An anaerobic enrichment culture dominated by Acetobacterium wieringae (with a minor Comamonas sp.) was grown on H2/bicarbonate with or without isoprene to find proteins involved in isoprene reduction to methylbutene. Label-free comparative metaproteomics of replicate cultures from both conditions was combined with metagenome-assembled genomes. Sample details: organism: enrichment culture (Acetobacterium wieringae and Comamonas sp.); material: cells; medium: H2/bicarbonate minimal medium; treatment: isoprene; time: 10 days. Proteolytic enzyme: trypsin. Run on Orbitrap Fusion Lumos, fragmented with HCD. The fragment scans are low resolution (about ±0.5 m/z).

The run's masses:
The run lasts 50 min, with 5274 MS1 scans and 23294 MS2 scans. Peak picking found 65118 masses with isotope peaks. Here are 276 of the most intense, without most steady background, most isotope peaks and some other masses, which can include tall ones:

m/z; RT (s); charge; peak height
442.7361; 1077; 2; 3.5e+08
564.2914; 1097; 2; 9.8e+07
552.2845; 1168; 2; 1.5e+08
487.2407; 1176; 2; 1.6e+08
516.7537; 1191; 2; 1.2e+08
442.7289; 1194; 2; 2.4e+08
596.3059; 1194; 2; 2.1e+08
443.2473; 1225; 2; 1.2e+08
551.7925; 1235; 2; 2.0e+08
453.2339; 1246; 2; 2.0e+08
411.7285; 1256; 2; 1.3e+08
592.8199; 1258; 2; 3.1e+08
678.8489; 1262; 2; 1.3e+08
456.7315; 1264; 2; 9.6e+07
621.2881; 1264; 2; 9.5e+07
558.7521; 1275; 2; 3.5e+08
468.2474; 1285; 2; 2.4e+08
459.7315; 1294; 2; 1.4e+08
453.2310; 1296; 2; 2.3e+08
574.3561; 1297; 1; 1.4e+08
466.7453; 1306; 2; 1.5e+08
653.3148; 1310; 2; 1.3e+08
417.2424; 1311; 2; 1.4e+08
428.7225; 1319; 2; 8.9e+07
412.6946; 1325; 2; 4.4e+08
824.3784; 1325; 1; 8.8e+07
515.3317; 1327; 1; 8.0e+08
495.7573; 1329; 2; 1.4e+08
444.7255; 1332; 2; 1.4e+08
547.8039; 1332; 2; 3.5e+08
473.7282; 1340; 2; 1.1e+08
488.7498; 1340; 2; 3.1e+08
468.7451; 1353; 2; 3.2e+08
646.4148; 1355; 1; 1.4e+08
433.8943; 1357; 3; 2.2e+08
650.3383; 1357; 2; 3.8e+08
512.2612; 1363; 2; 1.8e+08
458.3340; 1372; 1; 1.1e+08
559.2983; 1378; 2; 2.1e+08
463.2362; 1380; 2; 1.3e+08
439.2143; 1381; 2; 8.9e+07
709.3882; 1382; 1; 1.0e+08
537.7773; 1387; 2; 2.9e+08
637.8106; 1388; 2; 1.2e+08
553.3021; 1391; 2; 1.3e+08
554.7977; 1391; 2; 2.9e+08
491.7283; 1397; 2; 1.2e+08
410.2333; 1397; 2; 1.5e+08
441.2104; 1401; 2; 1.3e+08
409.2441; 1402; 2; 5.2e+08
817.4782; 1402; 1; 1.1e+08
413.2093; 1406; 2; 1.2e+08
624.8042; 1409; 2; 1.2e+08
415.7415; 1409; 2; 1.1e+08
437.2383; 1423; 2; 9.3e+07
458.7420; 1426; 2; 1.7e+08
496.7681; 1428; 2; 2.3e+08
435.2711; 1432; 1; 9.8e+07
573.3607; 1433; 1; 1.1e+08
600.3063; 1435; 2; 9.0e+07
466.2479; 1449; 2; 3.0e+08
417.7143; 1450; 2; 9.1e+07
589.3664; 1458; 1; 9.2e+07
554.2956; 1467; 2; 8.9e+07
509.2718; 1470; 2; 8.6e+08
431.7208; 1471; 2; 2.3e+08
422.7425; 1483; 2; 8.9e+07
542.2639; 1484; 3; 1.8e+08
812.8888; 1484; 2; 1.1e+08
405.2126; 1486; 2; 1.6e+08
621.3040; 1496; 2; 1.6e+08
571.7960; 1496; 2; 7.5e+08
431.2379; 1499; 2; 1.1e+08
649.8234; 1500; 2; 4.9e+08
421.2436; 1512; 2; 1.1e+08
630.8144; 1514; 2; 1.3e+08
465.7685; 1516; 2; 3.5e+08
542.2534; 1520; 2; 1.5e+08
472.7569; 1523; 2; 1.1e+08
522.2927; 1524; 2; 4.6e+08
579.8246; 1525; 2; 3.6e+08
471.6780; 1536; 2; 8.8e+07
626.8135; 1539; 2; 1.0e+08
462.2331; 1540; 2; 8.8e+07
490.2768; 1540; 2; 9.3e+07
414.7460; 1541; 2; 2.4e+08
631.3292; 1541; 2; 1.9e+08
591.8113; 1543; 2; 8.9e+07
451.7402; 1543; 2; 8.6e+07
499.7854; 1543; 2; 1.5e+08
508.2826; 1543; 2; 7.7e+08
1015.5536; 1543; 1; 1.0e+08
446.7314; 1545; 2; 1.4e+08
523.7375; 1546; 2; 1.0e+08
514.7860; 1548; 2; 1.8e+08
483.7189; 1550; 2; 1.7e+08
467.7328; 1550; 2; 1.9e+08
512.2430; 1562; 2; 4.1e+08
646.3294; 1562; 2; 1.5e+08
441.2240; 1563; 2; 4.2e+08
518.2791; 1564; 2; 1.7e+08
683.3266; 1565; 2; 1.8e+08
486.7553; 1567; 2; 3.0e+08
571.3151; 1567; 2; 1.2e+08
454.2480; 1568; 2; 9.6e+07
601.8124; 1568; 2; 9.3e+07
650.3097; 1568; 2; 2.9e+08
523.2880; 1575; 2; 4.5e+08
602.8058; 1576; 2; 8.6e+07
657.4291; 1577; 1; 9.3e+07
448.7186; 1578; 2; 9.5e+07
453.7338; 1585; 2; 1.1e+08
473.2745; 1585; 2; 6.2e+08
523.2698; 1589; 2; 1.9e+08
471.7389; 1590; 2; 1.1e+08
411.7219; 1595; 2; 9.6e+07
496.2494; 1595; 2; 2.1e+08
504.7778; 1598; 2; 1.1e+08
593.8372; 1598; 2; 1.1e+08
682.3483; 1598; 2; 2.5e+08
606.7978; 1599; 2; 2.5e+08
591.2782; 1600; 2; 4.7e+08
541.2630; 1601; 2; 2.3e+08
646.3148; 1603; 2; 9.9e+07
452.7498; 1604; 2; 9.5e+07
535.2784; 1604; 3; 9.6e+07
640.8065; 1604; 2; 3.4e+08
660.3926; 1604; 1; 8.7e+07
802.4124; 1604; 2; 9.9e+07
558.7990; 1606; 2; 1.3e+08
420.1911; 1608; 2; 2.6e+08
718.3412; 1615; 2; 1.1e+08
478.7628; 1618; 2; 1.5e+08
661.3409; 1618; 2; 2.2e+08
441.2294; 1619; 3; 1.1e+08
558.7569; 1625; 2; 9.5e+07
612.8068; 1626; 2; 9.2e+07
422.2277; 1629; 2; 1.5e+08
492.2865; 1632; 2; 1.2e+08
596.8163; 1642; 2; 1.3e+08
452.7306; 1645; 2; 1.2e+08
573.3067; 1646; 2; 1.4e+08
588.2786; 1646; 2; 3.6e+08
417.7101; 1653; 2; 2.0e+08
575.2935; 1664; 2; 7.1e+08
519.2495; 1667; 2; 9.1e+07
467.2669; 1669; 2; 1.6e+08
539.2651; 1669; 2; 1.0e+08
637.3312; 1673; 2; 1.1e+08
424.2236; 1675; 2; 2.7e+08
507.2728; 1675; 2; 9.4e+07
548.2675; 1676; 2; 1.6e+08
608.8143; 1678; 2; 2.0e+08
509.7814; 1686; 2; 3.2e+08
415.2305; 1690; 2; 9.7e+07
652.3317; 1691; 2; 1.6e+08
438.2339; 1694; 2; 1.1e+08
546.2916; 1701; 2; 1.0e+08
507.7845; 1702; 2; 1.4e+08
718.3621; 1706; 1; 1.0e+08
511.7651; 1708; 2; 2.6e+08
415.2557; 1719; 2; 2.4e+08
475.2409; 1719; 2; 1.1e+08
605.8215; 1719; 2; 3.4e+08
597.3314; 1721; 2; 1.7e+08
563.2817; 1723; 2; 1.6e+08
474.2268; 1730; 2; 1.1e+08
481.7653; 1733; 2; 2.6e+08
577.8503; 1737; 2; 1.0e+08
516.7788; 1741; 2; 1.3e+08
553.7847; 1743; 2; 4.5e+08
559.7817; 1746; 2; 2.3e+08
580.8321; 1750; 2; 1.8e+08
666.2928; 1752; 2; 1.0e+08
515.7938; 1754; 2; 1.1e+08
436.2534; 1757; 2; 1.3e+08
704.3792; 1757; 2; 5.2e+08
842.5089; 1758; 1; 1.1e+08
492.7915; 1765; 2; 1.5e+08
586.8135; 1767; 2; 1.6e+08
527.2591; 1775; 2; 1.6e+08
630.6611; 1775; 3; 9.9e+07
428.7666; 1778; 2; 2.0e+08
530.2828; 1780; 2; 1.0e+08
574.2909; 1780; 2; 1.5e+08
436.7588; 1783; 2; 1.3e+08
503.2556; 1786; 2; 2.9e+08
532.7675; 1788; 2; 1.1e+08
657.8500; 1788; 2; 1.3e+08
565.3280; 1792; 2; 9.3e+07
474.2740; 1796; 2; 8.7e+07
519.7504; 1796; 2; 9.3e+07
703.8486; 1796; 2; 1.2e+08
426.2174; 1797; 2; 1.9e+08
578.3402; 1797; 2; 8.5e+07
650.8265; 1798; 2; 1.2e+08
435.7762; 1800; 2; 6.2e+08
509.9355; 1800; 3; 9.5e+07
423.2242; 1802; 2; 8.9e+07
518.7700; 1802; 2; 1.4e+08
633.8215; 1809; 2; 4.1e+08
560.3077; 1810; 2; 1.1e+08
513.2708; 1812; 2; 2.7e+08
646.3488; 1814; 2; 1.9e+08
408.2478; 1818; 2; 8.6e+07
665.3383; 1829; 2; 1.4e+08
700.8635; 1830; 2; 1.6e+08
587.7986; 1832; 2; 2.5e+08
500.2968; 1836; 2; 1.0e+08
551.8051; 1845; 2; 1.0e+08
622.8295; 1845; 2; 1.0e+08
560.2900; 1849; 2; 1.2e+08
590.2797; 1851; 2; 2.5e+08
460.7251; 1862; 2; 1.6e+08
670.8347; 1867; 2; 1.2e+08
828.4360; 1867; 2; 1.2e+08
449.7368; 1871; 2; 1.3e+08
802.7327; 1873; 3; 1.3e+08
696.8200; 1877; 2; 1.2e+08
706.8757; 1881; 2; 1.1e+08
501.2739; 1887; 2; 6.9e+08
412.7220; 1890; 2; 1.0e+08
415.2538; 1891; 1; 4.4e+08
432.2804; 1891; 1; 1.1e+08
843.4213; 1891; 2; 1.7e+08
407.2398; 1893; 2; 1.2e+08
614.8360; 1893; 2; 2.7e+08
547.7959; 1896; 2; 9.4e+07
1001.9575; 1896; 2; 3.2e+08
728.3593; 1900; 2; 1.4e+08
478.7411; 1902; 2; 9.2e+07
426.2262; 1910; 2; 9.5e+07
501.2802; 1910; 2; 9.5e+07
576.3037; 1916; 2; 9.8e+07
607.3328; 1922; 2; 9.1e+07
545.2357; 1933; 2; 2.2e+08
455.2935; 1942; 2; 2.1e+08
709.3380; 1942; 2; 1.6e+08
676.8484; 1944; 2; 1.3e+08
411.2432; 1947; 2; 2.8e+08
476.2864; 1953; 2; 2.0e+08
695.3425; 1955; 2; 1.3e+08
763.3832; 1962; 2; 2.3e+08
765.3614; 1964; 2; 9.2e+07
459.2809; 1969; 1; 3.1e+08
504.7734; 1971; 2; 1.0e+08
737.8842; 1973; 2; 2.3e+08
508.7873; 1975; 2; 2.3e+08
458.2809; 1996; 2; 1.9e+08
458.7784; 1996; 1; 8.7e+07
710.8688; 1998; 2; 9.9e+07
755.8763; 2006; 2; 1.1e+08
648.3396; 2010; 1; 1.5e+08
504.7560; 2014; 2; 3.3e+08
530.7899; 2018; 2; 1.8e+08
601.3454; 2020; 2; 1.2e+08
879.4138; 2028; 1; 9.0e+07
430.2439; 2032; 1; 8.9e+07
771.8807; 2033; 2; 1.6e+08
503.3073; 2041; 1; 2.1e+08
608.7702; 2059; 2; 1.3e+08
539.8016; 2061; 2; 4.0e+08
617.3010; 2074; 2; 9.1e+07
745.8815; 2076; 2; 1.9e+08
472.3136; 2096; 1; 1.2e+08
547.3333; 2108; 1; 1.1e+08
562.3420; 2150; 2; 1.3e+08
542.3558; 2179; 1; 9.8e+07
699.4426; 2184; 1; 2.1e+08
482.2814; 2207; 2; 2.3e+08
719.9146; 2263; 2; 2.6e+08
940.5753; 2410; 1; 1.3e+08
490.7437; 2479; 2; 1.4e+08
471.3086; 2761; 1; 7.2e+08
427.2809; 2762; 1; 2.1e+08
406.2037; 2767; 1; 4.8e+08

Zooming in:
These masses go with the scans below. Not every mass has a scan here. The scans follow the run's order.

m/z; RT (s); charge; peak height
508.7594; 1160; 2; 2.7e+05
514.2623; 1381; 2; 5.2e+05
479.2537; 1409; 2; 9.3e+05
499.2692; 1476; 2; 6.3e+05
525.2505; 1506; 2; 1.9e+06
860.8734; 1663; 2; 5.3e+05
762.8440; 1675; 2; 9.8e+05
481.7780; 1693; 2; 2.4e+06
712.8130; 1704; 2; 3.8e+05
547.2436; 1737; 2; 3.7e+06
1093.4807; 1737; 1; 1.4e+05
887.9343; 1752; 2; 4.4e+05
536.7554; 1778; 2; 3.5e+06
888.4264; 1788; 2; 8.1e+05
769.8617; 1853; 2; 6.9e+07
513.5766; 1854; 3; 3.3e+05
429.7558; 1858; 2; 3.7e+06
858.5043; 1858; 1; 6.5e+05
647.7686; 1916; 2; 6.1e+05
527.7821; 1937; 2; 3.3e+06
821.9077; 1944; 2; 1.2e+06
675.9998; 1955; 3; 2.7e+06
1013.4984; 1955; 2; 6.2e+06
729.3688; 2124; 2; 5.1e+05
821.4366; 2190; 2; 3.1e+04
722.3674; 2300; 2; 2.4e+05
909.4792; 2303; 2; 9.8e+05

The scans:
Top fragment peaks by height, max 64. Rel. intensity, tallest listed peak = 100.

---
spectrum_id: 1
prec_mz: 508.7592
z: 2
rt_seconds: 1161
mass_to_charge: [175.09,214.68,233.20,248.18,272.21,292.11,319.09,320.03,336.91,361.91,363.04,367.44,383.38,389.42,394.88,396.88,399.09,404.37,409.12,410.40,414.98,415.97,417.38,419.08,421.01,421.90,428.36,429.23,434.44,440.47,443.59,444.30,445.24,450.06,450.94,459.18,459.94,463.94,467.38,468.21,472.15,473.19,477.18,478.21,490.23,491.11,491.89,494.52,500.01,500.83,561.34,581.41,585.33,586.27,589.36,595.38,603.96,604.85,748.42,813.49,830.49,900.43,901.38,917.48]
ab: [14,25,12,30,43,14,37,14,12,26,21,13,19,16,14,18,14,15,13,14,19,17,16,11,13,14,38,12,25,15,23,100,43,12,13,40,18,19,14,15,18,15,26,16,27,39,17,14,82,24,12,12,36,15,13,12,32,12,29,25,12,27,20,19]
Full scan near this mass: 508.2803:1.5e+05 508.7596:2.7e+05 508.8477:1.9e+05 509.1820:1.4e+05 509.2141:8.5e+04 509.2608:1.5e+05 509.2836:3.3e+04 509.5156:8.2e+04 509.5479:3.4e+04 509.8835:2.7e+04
Fragment annotation: none made
Best match: none found

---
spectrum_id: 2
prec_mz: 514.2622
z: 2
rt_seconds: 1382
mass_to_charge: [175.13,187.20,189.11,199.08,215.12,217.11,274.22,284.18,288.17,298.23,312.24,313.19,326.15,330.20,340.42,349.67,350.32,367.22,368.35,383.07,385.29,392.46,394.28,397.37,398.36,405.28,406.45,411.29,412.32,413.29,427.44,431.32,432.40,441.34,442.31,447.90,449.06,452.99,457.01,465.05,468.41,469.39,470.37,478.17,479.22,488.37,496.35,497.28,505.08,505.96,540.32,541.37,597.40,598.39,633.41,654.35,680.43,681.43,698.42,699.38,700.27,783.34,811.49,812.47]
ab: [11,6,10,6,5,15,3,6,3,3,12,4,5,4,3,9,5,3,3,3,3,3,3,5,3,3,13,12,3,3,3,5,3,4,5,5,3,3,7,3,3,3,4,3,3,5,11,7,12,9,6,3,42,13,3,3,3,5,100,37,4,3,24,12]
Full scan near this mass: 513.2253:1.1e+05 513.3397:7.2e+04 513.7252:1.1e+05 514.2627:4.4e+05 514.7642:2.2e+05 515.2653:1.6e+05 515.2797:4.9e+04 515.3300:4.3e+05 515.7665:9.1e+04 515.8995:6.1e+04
Fragment annotation: 175.13 (y1), 274.22 (y2), 411.29 (y3), 540.32 (y4), 597.40 (y5), 698.42 (y6), 349.67 (y6++), 811.49 (y7), 406.45 (y7++), 217.11 (b2), 330.20 (b3), 431.32 (b4), 488.37 (b5), 394.28 (y3-NH3), 680.43 (y6-H2O), 199.08 (b2-H2O), 312.24 (b3-H2O), 189.11 (a2), 505.08 (parent-H2O++), 412.32 (y3 isotope), 541.37 (y4 isotope), 598.39 (y5 isotope), 699.38 (y6 isotope), 812.47 (y7 isotope)
Best match: DTITGEHVR
Confidence in the match: 0.99
Not ruled out: none close

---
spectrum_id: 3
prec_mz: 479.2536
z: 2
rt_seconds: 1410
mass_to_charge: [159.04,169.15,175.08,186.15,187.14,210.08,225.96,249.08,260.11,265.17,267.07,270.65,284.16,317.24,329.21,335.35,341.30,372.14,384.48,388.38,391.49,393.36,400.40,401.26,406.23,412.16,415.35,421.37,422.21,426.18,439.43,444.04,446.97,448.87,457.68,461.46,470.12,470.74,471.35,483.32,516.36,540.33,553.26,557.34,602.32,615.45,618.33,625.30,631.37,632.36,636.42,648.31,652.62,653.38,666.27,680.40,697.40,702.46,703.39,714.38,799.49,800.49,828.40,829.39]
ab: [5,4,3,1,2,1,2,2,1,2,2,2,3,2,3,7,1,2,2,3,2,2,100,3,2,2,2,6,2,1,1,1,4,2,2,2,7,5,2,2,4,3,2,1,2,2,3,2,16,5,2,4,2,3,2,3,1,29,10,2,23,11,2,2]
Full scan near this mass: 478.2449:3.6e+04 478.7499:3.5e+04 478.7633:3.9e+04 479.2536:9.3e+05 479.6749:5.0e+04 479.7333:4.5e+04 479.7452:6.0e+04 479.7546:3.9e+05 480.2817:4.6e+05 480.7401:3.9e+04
Fragment annotation: 388.38 (y4), 516.36 (y5), 631.37 (y6), 702.46 (y7), 799.49 (y8), 400.40 (y8++), 159.04 (b2), 680.40 (b8-H2O), 632.36 (y6 isotope), 703.39 (y7 isotope), 800.49 (y8 isotope)
Best match: GTPADQAGIK
Confidence in the match: 0.98
Not ruled out: none close

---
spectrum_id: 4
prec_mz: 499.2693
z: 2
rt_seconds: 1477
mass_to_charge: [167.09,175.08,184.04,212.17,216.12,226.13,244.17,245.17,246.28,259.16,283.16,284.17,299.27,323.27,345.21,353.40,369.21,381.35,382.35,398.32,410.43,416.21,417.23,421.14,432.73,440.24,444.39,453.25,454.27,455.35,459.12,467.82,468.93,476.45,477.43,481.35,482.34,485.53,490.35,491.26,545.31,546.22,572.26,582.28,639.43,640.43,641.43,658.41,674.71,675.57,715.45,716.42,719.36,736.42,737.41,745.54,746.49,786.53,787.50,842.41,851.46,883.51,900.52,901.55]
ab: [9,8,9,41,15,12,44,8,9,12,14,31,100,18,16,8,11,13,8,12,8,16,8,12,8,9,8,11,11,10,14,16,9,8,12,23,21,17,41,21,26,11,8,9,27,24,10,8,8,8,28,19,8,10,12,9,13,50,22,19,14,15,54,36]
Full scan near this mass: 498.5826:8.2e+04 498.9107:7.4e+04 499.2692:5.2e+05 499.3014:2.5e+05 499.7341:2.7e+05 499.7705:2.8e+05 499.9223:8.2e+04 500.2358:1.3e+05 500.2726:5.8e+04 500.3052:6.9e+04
Fragment annotation: 244.17 (y2), 345.21 (y3), 416.21 (y4), 545.31 (y5), 658.41 (y6), 715.45 (y7), 786.53 (y8), 900.52 (y9), 212.17 (b2), 283.16 (b3), 453.25 (b5), 582.28 (b6), 851.46 (b9), 883.51 (y9-NH3), 736.42 (b8-H2O), 737.41 (b8-NH3), 184.04 (a2), 490.35 (parent-H2O++), 546.22 (y5 isotope), 787.50 (y8 isotope), 901.55 (y9 isotope)
Best match: PNAGLEATPK
Confidence in the match: 0.99
Not ruled out: none close

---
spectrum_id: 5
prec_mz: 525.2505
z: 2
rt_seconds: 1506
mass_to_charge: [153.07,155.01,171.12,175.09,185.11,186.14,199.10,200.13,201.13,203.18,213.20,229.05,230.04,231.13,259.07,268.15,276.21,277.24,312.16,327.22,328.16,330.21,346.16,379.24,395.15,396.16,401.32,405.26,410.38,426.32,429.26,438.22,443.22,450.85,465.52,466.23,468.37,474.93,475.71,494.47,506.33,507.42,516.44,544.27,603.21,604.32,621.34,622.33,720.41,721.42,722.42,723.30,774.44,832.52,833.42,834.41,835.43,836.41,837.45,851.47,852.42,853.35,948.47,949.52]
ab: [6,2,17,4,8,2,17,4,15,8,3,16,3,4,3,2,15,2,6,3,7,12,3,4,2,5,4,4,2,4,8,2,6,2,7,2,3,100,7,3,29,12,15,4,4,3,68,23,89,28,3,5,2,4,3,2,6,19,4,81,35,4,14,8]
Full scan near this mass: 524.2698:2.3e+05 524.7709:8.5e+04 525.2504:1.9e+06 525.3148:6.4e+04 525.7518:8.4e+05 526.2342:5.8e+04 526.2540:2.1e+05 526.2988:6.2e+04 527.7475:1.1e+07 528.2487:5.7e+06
Fragment annotation: 175.09 (y1), 276.21 (y2), 405.26 (y3), 506.33 (y4), 621.34 (y5), 720.41 (y6), 851.47 (y7), 948.47 (y8), 474.93 (y8++), 199.10 (b2), 330.21 (b3), 429.26 (b4), 544.27 (b5), 774.44 (b7), 312.16 (b3-H2O), 171.12 (a2), 516.44 (parent-H2O++), 507.42 (y4 isotope), 622.33 (y5 isotope), 721.42 (y6 isotope), 852.42 (y7 isotope), 949.52 (y8 isotope)
Best match: TPMVDTETR
Confidence in the match: 0.99
Not ruled out: none close

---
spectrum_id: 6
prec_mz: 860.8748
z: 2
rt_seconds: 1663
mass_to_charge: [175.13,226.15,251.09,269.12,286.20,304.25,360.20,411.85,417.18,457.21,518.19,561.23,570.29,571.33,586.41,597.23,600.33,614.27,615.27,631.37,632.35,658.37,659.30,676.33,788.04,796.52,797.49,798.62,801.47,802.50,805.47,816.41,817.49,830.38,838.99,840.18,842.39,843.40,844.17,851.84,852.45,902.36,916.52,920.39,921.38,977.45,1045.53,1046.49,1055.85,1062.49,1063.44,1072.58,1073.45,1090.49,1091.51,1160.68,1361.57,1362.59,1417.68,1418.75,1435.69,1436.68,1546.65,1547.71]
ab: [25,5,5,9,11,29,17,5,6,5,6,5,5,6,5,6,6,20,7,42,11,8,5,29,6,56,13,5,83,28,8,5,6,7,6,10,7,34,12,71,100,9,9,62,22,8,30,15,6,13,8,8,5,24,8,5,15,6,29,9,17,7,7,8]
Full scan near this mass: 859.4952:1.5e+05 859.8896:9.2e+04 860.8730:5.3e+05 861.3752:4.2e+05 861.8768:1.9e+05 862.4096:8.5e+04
Fragment annotation: none made
Best match: no peptide assigned

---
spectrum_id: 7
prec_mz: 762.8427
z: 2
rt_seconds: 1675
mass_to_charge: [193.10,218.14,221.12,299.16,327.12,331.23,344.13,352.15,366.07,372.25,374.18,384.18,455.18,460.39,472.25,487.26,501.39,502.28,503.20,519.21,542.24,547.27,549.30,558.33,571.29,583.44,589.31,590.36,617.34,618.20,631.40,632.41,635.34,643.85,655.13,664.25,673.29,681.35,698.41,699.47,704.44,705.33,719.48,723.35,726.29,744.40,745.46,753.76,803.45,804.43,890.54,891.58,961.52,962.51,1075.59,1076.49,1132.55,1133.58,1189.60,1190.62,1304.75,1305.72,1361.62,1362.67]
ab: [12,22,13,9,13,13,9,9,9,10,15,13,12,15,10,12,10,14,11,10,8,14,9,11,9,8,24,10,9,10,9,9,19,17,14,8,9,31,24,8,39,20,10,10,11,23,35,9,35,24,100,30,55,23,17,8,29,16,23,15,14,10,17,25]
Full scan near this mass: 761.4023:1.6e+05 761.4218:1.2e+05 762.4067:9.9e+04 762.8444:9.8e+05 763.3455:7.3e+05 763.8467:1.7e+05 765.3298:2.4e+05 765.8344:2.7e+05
Fragment annotation: 218.14 (y2), 331.23 (y3), 460.39 (y4), 589.31 (y5), 704.44 (y6), 803.45 (y7), 890.54 (y8), 961.52 (y9), 1075.59 (y10), 1132.55 (y11), 1189.60 (y12), 1304.75 (y13), 1361.62 (y14), 681.35 (y14++), 221.12 (b2), 635.34 (b7), 547.27 (b6-NH3), 617.34 (b7-H2O), 618.20 (b7-NH3), 193.10 (a2), 753.76 (parent-H2O++), 590.36 (y5 isotope), 804.43 (y7 isotope), 891.58 (y8 isotope), 962.51 (y9 isotope), 1076.49 (y10 isotope), 1133.58 (y11 isotope), 1190.62 (y12 isotope), 1305.72 (y13 isotope)
Best match: YGN[Deamidated]GGNASVDEELAK
Confidence in the match: 0.80
Not ruled out: YGNGGN[Deamidated]ASVDEELAK, 0.15
Positional isomers that this scan does not fully resolve.

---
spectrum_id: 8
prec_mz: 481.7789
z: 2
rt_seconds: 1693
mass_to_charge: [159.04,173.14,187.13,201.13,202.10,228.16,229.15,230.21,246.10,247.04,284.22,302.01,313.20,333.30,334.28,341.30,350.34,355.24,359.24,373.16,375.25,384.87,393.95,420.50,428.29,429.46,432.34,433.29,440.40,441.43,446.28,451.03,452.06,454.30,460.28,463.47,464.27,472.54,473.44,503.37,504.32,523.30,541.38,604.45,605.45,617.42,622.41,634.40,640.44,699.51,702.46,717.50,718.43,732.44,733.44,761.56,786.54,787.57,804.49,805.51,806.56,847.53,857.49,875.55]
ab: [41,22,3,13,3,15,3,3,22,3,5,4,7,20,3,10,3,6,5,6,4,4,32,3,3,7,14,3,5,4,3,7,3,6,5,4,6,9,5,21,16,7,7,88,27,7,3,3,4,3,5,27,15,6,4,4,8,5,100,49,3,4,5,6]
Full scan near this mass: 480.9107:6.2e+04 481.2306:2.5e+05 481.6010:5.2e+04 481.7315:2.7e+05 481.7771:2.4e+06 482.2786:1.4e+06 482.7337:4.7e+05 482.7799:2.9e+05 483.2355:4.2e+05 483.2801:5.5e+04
Fragment annotation: 333.30 (y3), 432.34 (y4), 503.37 (y5), 604.45 (y6), 717.50 (y7), 804.49 (y8), 875.55 (y9), 159.04 (b2), 359.24 (b4), 460.28 (b5), 786.54 (y8-H2O), 393.95 (y8-H2O++), 857.49 (y9-H2O), 228.16 (b3-H2O), 341.30 (b4-H2O), 246.10 (b3 or y2), 433.29 (y4 isotope), 605.45 (y6 isotope), 718.43 (y7 isotope), 805.51 (y8 isotope)
Best match: SASLTAVSVK
Confidence in the match: 0.99
Not ruled out: none close

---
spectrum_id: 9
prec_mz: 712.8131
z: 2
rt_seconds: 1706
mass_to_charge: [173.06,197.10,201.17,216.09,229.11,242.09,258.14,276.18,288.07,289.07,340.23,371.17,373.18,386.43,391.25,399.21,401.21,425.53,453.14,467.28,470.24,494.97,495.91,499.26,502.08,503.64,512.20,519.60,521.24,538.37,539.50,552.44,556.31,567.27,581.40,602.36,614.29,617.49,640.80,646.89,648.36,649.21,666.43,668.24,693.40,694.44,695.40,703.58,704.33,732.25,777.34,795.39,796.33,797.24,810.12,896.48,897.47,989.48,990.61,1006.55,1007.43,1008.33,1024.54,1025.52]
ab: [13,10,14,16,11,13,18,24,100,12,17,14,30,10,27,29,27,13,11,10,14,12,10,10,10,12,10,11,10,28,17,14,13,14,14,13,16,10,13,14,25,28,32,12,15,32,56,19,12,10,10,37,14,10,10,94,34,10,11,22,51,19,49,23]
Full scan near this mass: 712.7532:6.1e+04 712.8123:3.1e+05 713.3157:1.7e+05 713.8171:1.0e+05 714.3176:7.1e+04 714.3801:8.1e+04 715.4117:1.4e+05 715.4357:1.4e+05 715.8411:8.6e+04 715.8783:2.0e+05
Fragment annotation: 276.18 (y2), 391.25 (y3), 538.37 (y4), 666.43 (y5), 795.39 (y6), 896.48 (y7), 1024.54 (y8), 173.06 (b2), 288.07 (b3), 401.21 (b4), 521.24 (y4-NH3), 648.36 (y5-H2O), 512.20 (b5-NH3), 602.36 (a6), 373.18 (a4 or y3-H2O), 1006.55 (y8-H2O or a9), 796.33 (y6 isotope), 897.47 (y7 isotope), 1025.52 (y8 isotope)
Best match: N[Deamidated]GDLQTEQFDEK
Confidence in the match: 0.98
Not ruled out: none close

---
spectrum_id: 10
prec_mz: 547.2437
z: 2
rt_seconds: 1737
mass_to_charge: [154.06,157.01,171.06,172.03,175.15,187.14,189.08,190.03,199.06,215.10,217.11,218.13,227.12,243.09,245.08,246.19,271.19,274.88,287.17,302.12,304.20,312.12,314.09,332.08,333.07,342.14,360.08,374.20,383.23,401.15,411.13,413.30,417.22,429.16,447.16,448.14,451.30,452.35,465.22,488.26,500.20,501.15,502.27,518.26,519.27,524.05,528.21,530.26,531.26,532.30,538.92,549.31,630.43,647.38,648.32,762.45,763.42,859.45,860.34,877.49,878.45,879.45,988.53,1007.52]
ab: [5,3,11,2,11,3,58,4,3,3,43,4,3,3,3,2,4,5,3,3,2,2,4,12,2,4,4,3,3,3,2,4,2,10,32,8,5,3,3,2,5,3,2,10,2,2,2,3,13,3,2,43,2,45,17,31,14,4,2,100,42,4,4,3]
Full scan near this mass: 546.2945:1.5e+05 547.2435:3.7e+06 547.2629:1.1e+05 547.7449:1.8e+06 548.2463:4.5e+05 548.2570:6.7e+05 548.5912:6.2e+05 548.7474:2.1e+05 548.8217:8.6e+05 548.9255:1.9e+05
Fragment annotation: 175.15 (y1), 451.30 (y3), 647.38 (y5), 762.45 (y6), 877.49 (y7), 217.11 (b2), 332.08 (b3), 447.16 (b4), 287.17 (y2-NH3), 530.26 (y4-H2O), 531.26 (y4-NH3), 630.43 (y5-NH3), 859.45 (y7-H2O), 988.53 (y8-H2O), 199.06 (b2-H2O), 314.09 (b3-H2O), 429.16 (b4-H2O), 528.21 (b5-H2O), 189.08 (a2), 518.26 (a5), 448.14 (b4 isotope), 532.30 (y4-NH3 isotope), 648.32 (y5 isotope), 763.42 (y6 isotope), 878.45 (y7 isotope)
Best match: SEDDVPFER
Confidence in the match: 0.99
Not ruled out: none close

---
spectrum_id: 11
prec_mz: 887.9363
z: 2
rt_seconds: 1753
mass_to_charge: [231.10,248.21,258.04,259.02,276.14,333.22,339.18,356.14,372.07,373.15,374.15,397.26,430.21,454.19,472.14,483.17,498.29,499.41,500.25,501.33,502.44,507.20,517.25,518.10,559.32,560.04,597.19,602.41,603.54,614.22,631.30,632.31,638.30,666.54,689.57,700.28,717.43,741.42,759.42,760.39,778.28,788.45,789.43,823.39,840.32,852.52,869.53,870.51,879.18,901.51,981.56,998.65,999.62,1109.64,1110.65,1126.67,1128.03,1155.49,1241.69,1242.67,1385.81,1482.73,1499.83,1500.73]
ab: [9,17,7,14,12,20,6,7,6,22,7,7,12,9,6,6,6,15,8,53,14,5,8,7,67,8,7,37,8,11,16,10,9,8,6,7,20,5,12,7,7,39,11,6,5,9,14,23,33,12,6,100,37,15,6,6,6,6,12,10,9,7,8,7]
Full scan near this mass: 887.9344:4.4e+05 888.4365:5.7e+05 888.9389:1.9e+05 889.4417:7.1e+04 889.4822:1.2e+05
Fragment annotation: 333.22 (y3), 501.33 (y5), 602.41 (y6), 717.43 (y7), 788.45 (y8), 901.51 (y9), 998.65 (y10), 1126.67 (y11), 1241.69 (y12), 1385.81 (y14), 1499.83 (y15), 276.14 (b2), 700.28 (y7-NH3), 981.56 (y10-NH3), 1109.64 (y11-NH3), 1482.73 (y15-NH3), 741.42 (y15-H2O++), 258.04 (b2-H2O), 259.02 (b2-NH3), 372.07 (b3-H2O), 373.15 (b3-NH3), 430.21 (b4-NH3), 517.25 (b5-NH3), 631.30 (b6-H2O), 759.42 (b7-H2O), 1155.49 (b11-H2O), 248.21 (a2), 879.18 (parent-H2O++), 374.15 (b3-NH3 isotope), 502.44 (y5 isotope), 603.54 (y6 isotope), 789.43 (y8 isotope), 999.62 (y10 isotope), 1110.65 (y11-NH3 isotope), 1242.67 (y12 isotope), 1500.73 (y15 isotope)
Best match: QFNGSDQPIADTPASVK
Confidence in the match: 0.99
Not ruled out: none close

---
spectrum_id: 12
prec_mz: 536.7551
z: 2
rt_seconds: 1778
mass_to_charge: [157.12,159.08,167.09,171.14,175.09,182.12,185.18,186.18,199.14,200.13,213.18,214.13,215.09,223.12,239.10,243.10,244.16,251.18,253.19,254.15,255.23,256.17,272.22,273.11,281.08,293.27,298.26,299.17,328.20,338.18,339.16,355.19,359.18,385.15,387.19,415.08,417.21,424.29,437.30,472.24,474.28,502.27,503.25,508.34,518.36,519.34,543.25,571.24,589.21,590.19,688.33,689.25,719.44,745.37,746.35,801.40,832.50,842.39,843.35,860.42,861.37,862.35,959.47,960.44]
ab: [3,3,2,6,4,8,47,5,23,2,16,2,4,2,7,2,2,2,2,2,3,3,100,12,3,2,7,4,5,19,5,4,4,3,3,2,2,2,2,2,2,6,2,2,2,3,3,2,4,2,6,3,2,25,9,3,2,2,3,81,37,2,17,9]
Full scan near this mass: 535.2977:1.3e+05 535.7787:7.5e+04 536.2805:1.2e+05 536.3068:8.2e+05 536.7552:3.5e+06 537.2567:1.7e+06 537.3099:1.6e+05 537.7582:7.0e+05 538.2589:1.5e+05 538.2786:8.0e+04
Fragment annotation: 175.09 (y1), 272.22 (y2), 387.19 (y3), 502.27 (y4), 688.33 (y5), 745.37 (y6), 860.42 (y7), 959.47 (y8), 213.18 (b2), 328.20 (b3), 385.15 (b4), 571.24 (b5), 801.40 (b7), 157.12 (y1-H2O), 254.15 (y2-H2O), 255.23 (y2-NH3), 842.39 (y7-H2O), 843.35 (y7-NH3), 185.18 (a2), 159.08 (imm(W)), 503.25 (y4 isotope), 689.25 (y5 isotope), 746.35 (y6 isotope), 861.37 (y7 isotope), 960.44 (y8 isotope)
Best match: IVDGWDDPR
Confidence in the match: 0.99
Not ruled out: none close

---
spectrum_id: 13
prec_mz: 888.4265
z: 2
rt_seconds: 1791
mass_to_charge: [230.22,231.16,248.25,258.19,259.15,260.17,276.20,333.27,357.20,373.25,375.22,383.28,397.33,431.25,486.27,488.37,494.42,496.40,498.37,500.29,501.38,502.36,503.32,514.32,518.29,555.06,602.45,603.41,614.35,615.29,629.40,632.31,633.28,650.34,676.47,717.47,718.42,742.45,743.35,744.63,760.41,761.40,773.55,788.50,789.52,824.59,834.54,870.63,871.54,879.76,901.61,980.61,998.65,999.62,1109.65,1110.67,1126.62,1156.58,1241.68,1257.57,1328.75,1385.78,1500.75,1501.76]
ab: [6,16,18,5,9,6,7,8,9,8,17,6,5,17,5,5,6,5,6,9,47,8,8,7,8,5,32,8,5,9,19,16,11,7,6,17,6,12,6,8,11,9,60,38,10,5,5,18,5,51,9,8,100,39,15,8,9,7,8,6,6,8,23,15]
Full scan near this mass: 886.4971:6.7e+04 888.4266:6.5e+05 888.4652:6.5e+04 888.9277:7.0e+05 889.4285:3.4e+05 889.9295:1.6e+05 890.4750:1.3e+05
Relative to scan 11, this peptide measures about 0.98 Da heavier. Shared peaks include that scan's y6, y7, y8, y9, y10, y11, y12 and y14.
Fragment annotation: 333.27 (y3), 501.38 (y5), 602.45 (y6), 717.47 (y7), 788.50 (y8), 901.61 (y9), 998.65 (y10), 1126.62 (y11), 1241.68 (y12), 1328.75 (y13), 1385.78 (y14), 1500.75 (y15), 824.59 (y16++), 276.20 (b2), 650.34 (b6), 980.61 (y10-H2O), 1109.65 (y11-NH3), 258.19 (b2-H2O), 259.15 (b2-NH3), 373.25 (b3-H2O), 431.25 (b4-NH3), 518.29 (b5-NH3), 632.31 (b6-H2O), 760.41 (b7-H2O), 1156.58 (b11-H2O), 1257.57 (b12-H2O), 248.25 (a2), 879.76 (parent-H2O++), 502.36 (y5 isotope), 603.41 (y6 isotope), 718.42 (y7 isotope), 789.52 (y8 isotope), 999.62 (y10 isotope), 1110.67 (y11-NH3 isotope), 1501.76 (y15 isotope)
Best match: QFN[Deamidated]GSDQPIADTPASVK
Confidence in the match: 0.98
Not ruled out: none close

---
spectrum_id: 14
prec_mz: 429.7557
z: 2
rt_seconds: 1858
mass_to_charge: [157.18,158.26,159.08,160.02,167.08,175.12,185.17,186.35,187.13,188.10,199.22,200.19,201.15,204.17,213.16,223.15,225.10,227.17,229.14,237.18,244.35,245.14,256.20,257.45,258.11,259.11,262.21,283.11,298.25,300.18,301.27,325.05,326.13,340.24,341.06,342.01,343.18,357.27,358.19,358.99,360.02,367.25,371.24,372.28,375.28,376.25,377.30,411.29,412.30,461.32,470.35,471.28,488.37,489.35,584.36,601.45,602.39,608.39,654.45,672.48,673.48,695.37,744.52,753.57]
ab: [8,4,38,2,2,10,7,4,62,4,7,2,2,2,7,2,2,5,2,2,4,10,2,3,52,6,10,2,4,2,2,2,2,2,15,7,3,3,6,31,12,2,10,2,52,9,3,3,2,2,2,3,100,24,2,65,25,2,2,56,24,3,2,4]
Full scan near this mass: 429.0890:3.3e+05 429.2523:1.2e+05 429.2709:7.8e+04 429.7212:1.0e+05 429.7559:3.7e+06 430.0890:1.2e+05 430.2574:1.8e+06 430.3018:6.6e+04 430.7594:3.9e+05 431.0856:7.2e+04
Fragment annotation: 175.12 (y1), 262.21 (y2), 375.28 (y3), 488.37 (y4), 601.45 (y5), 301.27 (y5++), 672.48 (y6), 187.13 (b2), 258.11 (b3), 371.24 (b4), 157.18 (y1-H2O), 245.14 (y2-NH3), 357.27 (y3-H2O), 470.35 (y4-H2O), 654.45 (y6-H2O), 159.08 (a2), 376.25 (y3 isotope), 489.35 (y4 isotope), 602.39 (y5 isotope), 673.48 (y6 isotope)
Best match: DAALIISR
Confidence in the match: 0.99
Not ruled out: none close

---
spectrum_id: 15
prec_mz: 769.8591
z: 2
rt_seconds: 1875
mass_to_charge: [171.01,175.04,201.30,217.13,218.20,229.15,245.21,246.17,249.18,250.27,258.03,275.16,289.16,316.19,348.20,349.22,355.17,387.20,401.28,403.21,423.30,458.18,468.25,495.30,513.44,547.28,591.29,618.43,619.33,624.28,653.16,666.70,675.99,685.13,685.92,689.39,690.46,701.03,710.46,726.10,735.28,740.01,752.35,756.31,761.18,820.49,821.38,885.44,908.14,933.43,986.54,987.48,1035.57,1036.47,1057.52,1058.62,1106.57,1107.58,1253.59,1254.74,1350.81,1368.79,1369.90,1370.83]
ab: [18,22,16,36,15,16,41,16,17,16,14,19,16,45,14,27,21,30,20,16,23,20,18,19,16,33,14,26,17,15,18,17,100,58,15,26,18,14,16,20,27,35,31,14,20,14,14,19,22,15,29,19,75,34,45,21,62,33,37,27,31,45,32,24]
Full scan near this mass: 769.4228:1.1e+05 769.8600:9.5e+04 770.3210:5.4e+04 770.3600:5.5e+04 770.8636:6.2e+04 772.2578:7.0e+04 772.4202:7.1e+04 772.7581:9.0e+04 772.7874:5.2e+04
Fragment annotation: 218.20 (y2), 289.16 (y3), 547.28 (y5), 618.43 (y6), 689.39 (y7), 820.49 (y8), 1035.57 (y10), 1106.57 (y11), 1253.59 (y12), 1350.81 (y13), 675.99 (y13++), 591.29 (b6), 401.28 (y4-NH3), 761.18 (parent-H2O++), 1036.47 (y10 isotope), 1107.58 (y11 isotope), 1254.74 (y12 isotope)
Best match: STPFASQMAAEEAAK
Confidence in the match: 0.99
Not ruled out: none close

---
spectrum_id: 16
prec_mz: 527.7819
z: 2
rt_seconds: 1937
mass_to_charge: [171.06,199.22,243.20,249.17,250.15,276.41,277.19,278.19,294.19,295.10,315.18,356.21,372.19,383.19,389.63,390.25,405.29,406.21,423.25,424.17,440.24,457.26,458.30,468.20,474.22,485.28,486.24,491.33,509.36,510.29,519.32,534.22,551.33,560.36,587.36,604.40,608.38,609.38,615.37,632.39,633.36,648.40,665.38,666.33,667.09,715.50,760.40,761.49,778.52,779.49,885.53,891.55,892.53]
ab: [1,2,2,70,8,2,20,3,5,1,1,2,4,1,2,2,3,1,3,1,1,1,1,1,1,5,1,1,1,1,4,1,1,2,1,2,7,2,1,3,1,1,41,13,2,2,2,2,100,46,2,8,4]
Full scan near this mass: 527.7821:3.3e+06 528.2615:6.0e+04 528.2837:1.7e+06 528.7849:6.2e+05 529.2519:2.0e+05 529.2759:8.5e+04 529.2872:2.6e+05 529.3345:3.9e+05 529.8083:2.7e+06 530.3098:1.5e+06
Fragment annotation: 294.19 (y2), 423.25 (y3), 608.38 (y5), 665.38 (y6), 778.52 (y7), 389.63 (y7++), 891.55 (y8), 277.19 (b2), 632.39 (b6), 405.29 (y3-H2O), 372.19 (b3-H2O), 249.17 (a2), 424.17 (y3 isotope), 609.38 (y5 isotope), 633.36 (b6 isotope), 666.33 (y6 isotope), 779.49 (y7 isotope), 892.53 (y8 isotope)
Best match: YILGGQEFK
Confidence in the match: 0.99
Not ruled out: none close

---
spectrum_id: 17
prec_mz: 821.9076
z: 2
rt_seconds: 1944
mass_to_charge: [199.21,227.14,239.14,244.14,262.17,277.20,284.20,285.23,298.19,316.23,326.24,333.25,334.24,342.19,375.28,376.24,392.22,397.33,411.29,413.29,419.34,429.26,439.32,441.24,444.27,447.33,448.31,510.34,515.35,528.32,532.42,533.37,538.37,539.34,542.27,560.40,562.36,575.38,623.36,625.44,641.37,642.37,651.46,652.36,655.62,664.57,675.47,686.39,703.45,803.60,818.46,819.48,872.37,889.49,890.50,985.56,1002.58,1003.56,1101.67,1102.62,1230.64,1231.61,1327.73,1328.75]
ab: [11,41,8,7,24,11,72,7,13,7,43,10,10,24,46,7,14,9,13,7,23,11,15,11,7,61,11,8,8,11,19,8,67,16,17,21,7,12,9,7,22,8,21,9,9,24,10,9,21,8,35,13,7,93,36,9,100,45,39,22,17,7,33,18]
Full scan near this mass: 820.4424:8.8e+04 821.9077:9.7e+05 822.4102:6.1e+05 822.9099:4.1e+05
Fragment annotation: 333.25 (y2), 575.38 (y4), 703.45 (y5), 818.46 (y6), 889.49 (y7), 1002.58 (y8), 1101.67 (y9), 1230.64 (y10), 1327.73 (y11), 664.57 (y11++), 413.29 (b4), 542.27 (b5), 641.37 (b6), 444.27 (y3-NH3), 686.39 (y5-NH3), 872.37 (y7-NH3), 985.56 (y8-NH3), 298.19 (b3-H2O), 623.36 (b6-H2O), 642.37 (b6 isotope), 819.48 (y6 isotope), 890.50 (y7 isotope), 1003.56 (y8 isotope), 1102.62 (y9 isotope), 1231.61 (y10 isotope), 1328.75 (y11 isotope)
Best match: ISDPEVIADQNQWK
Confidence in the match: 0.99
Not ruled out: none close

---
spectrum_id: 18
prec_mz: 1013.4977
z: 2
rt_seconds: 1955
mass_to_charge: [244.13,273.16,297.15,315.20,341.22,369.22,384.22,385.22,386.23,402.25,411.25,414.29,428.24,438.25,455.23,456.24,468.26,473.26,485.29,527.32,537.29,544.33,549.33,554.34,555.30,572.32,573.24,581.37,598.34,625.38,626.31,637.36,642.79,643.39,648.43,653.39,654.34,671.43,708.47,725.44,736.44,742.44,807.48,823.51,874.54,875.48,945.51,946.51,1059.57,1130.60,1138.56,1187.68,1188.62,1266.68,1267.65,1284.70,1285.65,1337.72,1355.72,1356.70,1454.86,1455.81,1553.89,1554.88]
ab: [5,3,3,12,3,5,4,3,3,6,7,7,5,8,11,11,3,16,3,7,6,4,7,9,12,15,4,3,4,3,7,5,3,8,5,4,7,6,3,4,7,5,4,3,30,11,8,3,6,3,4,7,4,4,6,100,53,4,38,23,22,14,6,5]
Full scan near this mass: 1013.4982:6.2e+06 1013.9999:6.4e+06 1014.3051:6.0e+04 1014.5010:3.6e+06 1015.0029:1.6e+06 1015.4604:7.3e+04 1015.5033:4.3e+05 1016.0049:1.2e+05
Fragment annotation: 549.33 (y4), 648.43 (y5), 874.54 (y7), 945.51 (y8), 1059.57 (y9), 1130.60 (y10), 1187.68 (y11), 1284.70 (y12), 1355.72 (y13), 1454.86 (y14), 1553.89 (y15), 273.16 (b3), 402.25 (b4), 473.26 (b5), 572.32 (b6), 671.43 (b7), 742.44 (b8), 1266.68 (y12-H2O), 1267.65 (y12-NH3), 1337.72 (y13-H2O), 384.22 (b4-H2O), 455.23 (b5-H2O), 456.24 (b5-NH3), 554.34 (b6-H2O), 555.30 (b6-NH3), 653.39 (b7-H2O), 654.34 (b7-NH3), 725.44 (b8-NH3), 544.33 (a6), 643.39 (a7), 573.24 (b6 isotope), 875.48 (y7 isotope), 946.51 (y8 isotope), 1188.62 (y11 isotope), 1285.65 (y12 isotope), 1356.70 (y13 isotope), 1455.81 (y14 isotope), 1554.88 (y15 isotope)
Best match: SANEAVVAPGANAPEVSWEK
Confidence in the match: 0.99
Not ruled out: none close

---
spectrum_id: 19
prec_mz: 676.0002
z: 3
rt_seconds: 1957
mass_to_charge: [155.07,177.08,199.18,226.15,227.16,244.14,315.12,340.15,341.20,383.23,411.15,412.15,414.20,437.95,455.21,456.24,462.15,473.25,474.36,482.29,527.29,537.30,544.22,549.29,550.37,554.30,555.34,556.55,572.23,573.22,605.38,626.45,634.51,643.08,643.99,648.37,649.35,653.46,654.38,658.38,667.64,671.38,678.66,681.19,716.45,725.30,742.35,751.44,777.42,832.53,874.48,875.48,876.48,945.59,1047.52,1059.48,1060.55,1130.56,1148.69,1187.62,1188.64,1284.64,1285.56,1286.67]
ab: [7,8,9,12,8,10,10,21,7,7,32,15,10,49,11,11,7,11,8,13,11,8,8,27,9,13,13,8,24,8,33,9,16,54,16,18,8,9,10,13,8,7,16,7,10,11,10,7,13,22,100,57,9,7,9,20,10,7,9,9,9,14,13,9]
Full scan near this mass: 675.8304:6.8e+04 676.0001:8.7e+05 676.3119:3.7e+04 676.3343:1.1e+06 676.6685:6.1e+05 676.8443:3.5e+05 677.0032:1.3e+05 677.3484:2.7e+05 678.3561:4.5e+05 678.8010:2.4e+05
Same neutral mass as scan 18, in a different charge state and at about the same time. Recurring here: scan 18's y4, y5, y7, y8, y9, y10, y11 and y12.
Fragment annotation: 462.15 (y3), 549.29 (y4), 648.37 (y5), 777.42 (y6), 874.48 (y7), 437.95 (y7++), 945.59 (y8), 1059.48 (y9), 1130.56 (y10), 1187.62 (y11), 1284.64 (y12), 643.08 (y12++), 678.66 (y13++), 473.25 (b5), 572.23 (b6), 671.38 (b7), 742.35 (b8), 455.21 (b5-H2O), 554.30 (b6-H2O), 654.38 (b7-NH3), 725.30 (b8-NH3), 550.37 (y4 isotope), 573.22 (b6 isotope), 649.35 (y5 isotope), 875.48 (y7 isotope), 1060.55 (y9 isotope), 1285.56 (y12 isotope)
Best match: SANEAVVAPGANAPEVSWEK
Confidence in the match: 0.99
Not ruled out: none close

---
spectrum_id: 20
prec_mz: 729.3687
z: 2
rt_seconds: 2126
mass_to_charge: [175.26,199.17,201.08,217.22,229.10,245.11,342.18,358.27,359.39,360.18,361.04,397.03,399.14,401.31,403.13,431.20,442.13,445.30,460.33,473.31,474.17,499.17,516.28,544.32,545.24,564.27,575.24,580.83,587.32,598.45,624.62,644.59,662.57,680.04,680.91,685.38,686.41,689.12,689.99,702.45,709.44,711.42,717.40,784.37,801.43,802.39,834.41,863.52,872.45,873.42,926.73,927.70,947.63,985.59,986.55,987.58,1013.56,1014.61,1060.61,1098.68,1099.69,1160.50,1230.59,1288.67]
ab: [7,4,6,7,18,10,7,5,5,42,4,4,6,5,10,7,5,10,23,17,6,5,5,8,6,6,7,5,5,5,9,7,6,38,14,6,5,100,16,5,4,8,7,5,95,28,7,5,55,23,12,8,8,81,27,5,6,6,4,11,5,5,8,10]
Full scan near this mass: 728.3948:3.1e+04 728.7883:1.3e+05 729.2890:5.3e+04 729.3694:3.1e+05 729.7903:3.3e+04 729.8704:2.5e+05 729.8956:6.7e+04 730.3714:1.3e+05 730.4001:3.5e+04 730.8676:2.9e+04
Fragment annotation: 175.26 (y1), 403.13 (y3), 460.33 (y4), 575.24 (y5), 801.43 (y7), 401.31 (y7++), 872.45 (y8), 985.59 (y9), 1098.68 (y10), 229.10 (b2), 360.18 (b3), 473.31 (b4), 784.37 (y7-NH3), 342.18 (b3-H2O), 201.08 (a2), 445.30 (a4), 361.04 (b3 isotope), 474.17 (b4 isotope), 802.39 (y7 isotope), 873.42 (y8 isotope), 986.55 (y9 isotope), 1099.69 (y10 isotope)
Best match: IDMILAPEDGVER
Confidence in the match: 0.99
Not ruled out: none close

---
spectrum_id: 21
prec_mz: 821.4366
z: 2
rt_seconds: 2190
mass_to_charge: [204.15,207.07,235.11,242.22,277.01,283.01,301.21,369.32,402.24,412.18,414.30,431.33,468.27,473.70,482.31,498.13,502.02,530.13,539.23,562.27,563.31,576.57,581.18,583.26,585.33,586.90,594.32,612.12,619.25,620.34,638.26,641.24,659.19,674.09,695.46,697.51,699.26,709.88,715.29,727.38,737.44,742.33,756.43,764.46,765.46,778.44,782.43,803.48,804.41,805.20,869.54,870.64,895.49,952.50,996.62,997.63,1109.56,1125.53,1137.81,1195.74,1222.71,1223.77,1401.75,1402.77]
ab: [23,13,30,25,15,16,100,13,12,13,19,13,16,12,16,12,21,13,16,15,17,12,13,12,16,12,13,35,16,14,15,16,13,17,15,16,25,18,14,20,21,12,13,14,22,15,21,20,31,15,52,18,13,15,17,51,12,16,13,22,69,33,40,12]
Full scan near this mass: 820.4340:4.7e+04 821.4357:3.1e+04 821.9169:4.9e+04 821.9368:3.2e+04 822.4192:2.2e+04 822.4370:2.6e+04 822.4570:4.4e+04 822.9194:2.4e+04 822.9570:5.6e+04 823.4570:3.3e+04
Fragment annotation: none made
Best match: not identified

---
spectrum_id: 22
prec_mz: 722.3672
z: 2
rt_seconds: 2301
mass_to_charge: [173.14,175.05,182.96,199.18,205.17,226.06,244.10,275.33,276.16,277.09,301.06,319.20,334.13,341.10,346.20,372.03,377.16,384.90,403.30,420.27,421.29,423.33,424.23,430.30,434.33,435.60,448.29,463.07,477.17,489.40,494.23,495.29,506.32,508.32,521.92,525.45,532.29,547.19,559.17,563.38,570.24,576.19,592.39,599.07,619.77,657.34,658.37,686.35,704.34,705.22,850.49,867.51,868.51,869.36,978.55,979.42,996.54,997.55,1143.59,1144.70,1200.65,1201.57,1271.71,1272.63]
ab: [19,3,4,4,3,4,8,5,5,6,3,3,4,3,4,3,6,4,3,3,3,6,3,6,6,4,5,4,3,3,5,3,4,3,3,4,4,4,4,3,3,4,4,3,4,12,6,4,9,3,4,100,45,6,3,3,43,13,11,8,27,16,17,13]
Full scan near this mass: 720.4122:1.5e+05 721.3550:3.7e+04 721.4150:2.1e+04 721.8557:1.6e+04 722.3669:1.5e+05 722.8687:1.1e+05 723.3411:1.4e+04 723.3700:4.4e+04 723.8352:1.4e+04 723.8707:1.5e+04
Fragment annotation: 175.05 (y1), 276.16 (y2), 423.33 (y3), 494.23 (y4), 657.34 (y5), 867.51 (y7), 434.33 (y7++), 996.54 (y8), 1143.59 (y9), 1200.65 (y10), 1271.71 (y11), 173.14 (b2), 244.10 (b3), 301.06 (b4), 448.29 (b5), 850.49 (y7-NH3), 978.55 (y8-H2O), 226.06 (b3-H2O), 430.30 (b5-H2O), 420.27 (a5), 658.37 (y5 isotope), 868.51 (y7 isotope), 997.55 (y8 isotope), 1144.70 (y9 isotope), 1201.57 (y10 isotope), 1272.63 (y11 isotope)
Best match: TAAGFEPIYAFTR
Confidence in the match: 0.99
Not ruled out: none close

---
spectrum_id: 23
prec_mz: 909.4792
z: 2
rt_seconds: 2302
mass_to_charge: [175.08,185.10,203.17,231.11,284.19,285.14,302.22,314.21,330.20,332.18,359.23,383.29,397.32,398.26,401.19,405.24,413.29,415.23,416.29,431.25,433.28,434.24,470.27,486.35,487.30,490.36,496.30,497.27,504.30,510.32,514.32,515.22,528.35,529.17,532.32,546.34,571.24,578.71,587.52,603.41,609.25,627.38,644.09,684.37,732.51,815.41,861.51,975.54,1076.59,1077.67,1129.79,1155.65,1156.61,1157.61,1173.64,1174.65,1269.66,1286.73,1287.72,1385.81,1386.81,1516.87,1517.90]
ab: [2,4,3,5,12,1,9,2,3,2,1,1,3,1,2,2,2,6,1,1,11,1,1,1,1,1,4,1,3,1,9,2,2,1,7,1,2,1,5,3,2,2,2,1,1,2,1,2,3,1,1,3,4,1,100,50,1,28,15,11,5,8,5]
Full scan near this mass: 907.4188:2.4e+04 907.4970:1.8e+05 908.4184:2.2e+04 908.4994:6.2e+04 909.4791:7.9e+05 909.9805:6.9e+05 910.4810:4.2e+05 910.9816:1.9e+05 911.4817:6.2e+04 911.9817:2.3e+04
Fragment annotation: 490.36 (y4), 603.41 (y5), 861.51 (y7), 975.54 (y8), 1076.59 (y9), 1173.64 (y10), 587.52 (y10++), 1286.73 (y11), 1385.81 (y12), 1516.87 (y13), 203.17 (b2), 302.22 (b3), 433.28 (b4), 532.32 (b5), 1155.65 (y10-H2O), 1156.61 (y10-NH3), 185.10 (b2-H2O), 284.19 (b3-H2O), 415.23 (b4-H2O), 514.32 (b5-H2O), 627.38 (b6-H2O), 504.30 (a5), 416.29 (b4-H2O isotope), 434.24 (b4 isotope), 515.22 (b5-H2O isotope), 1077.67 (y9 isotope), 1157.61 (y10-NH3 isotope), 1174.65 (y10 isotope), 1287.72 (y11 isotope), 1386.81 (y12 isotope), 1517.90 (y13 isotope)
Best match: TTVMVIPTNEELMIAR
Confidence in the match: 0.99
Not ruled out: none close

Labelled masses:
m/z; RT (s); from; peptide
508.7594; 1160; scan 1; unassigned
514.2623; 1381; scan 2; DTITGEHVR
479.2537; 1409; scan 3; GTPADQAGIK
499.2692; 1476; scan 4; PNAGLEATPK
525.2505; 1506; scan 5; TPMVDTETR
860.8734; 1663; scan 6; unassigned
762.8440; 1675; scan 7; YGN[Deamidated]GGNASVDEELAK (site uncertain)
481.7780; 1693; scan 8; SASLTAVSVK
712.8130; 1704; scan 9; N[Deamidated]GDLQTEQFDEK
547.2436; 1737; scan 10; SEDDVPFER
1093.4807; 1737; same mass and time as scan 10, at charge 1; SEDDVPFER
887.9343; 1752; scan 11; QFNGSDQPIADTPASVK
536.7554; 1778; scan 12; IVDGWDDPR
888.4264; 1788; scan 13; QFN[Deamidated]GSDQPIADTPASVK
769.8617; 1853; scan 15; STPFASQMAAEEAAK
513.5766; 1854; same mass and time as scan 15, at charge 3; STPFASQMAAEEAAK
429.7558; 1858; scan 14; DAALIISR
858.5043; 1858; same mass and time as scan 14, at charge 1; DAALIISR
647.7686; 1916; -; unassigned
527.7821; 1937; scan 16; YILGGQEFK
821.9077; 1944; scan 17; ISDPEVIADQNQWK
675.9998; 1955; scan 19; SANEAVVAPGANAPEVSWEK
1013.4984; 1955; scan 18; SANEAVVAPGANAPEVSWEK
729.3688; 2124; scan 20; IDMILAPEDGVER
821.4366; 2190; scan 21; unassigned
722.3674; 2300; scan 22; TAAGFEPIYAFTR
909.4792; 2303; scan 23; TTVMVIPTNEELMIAR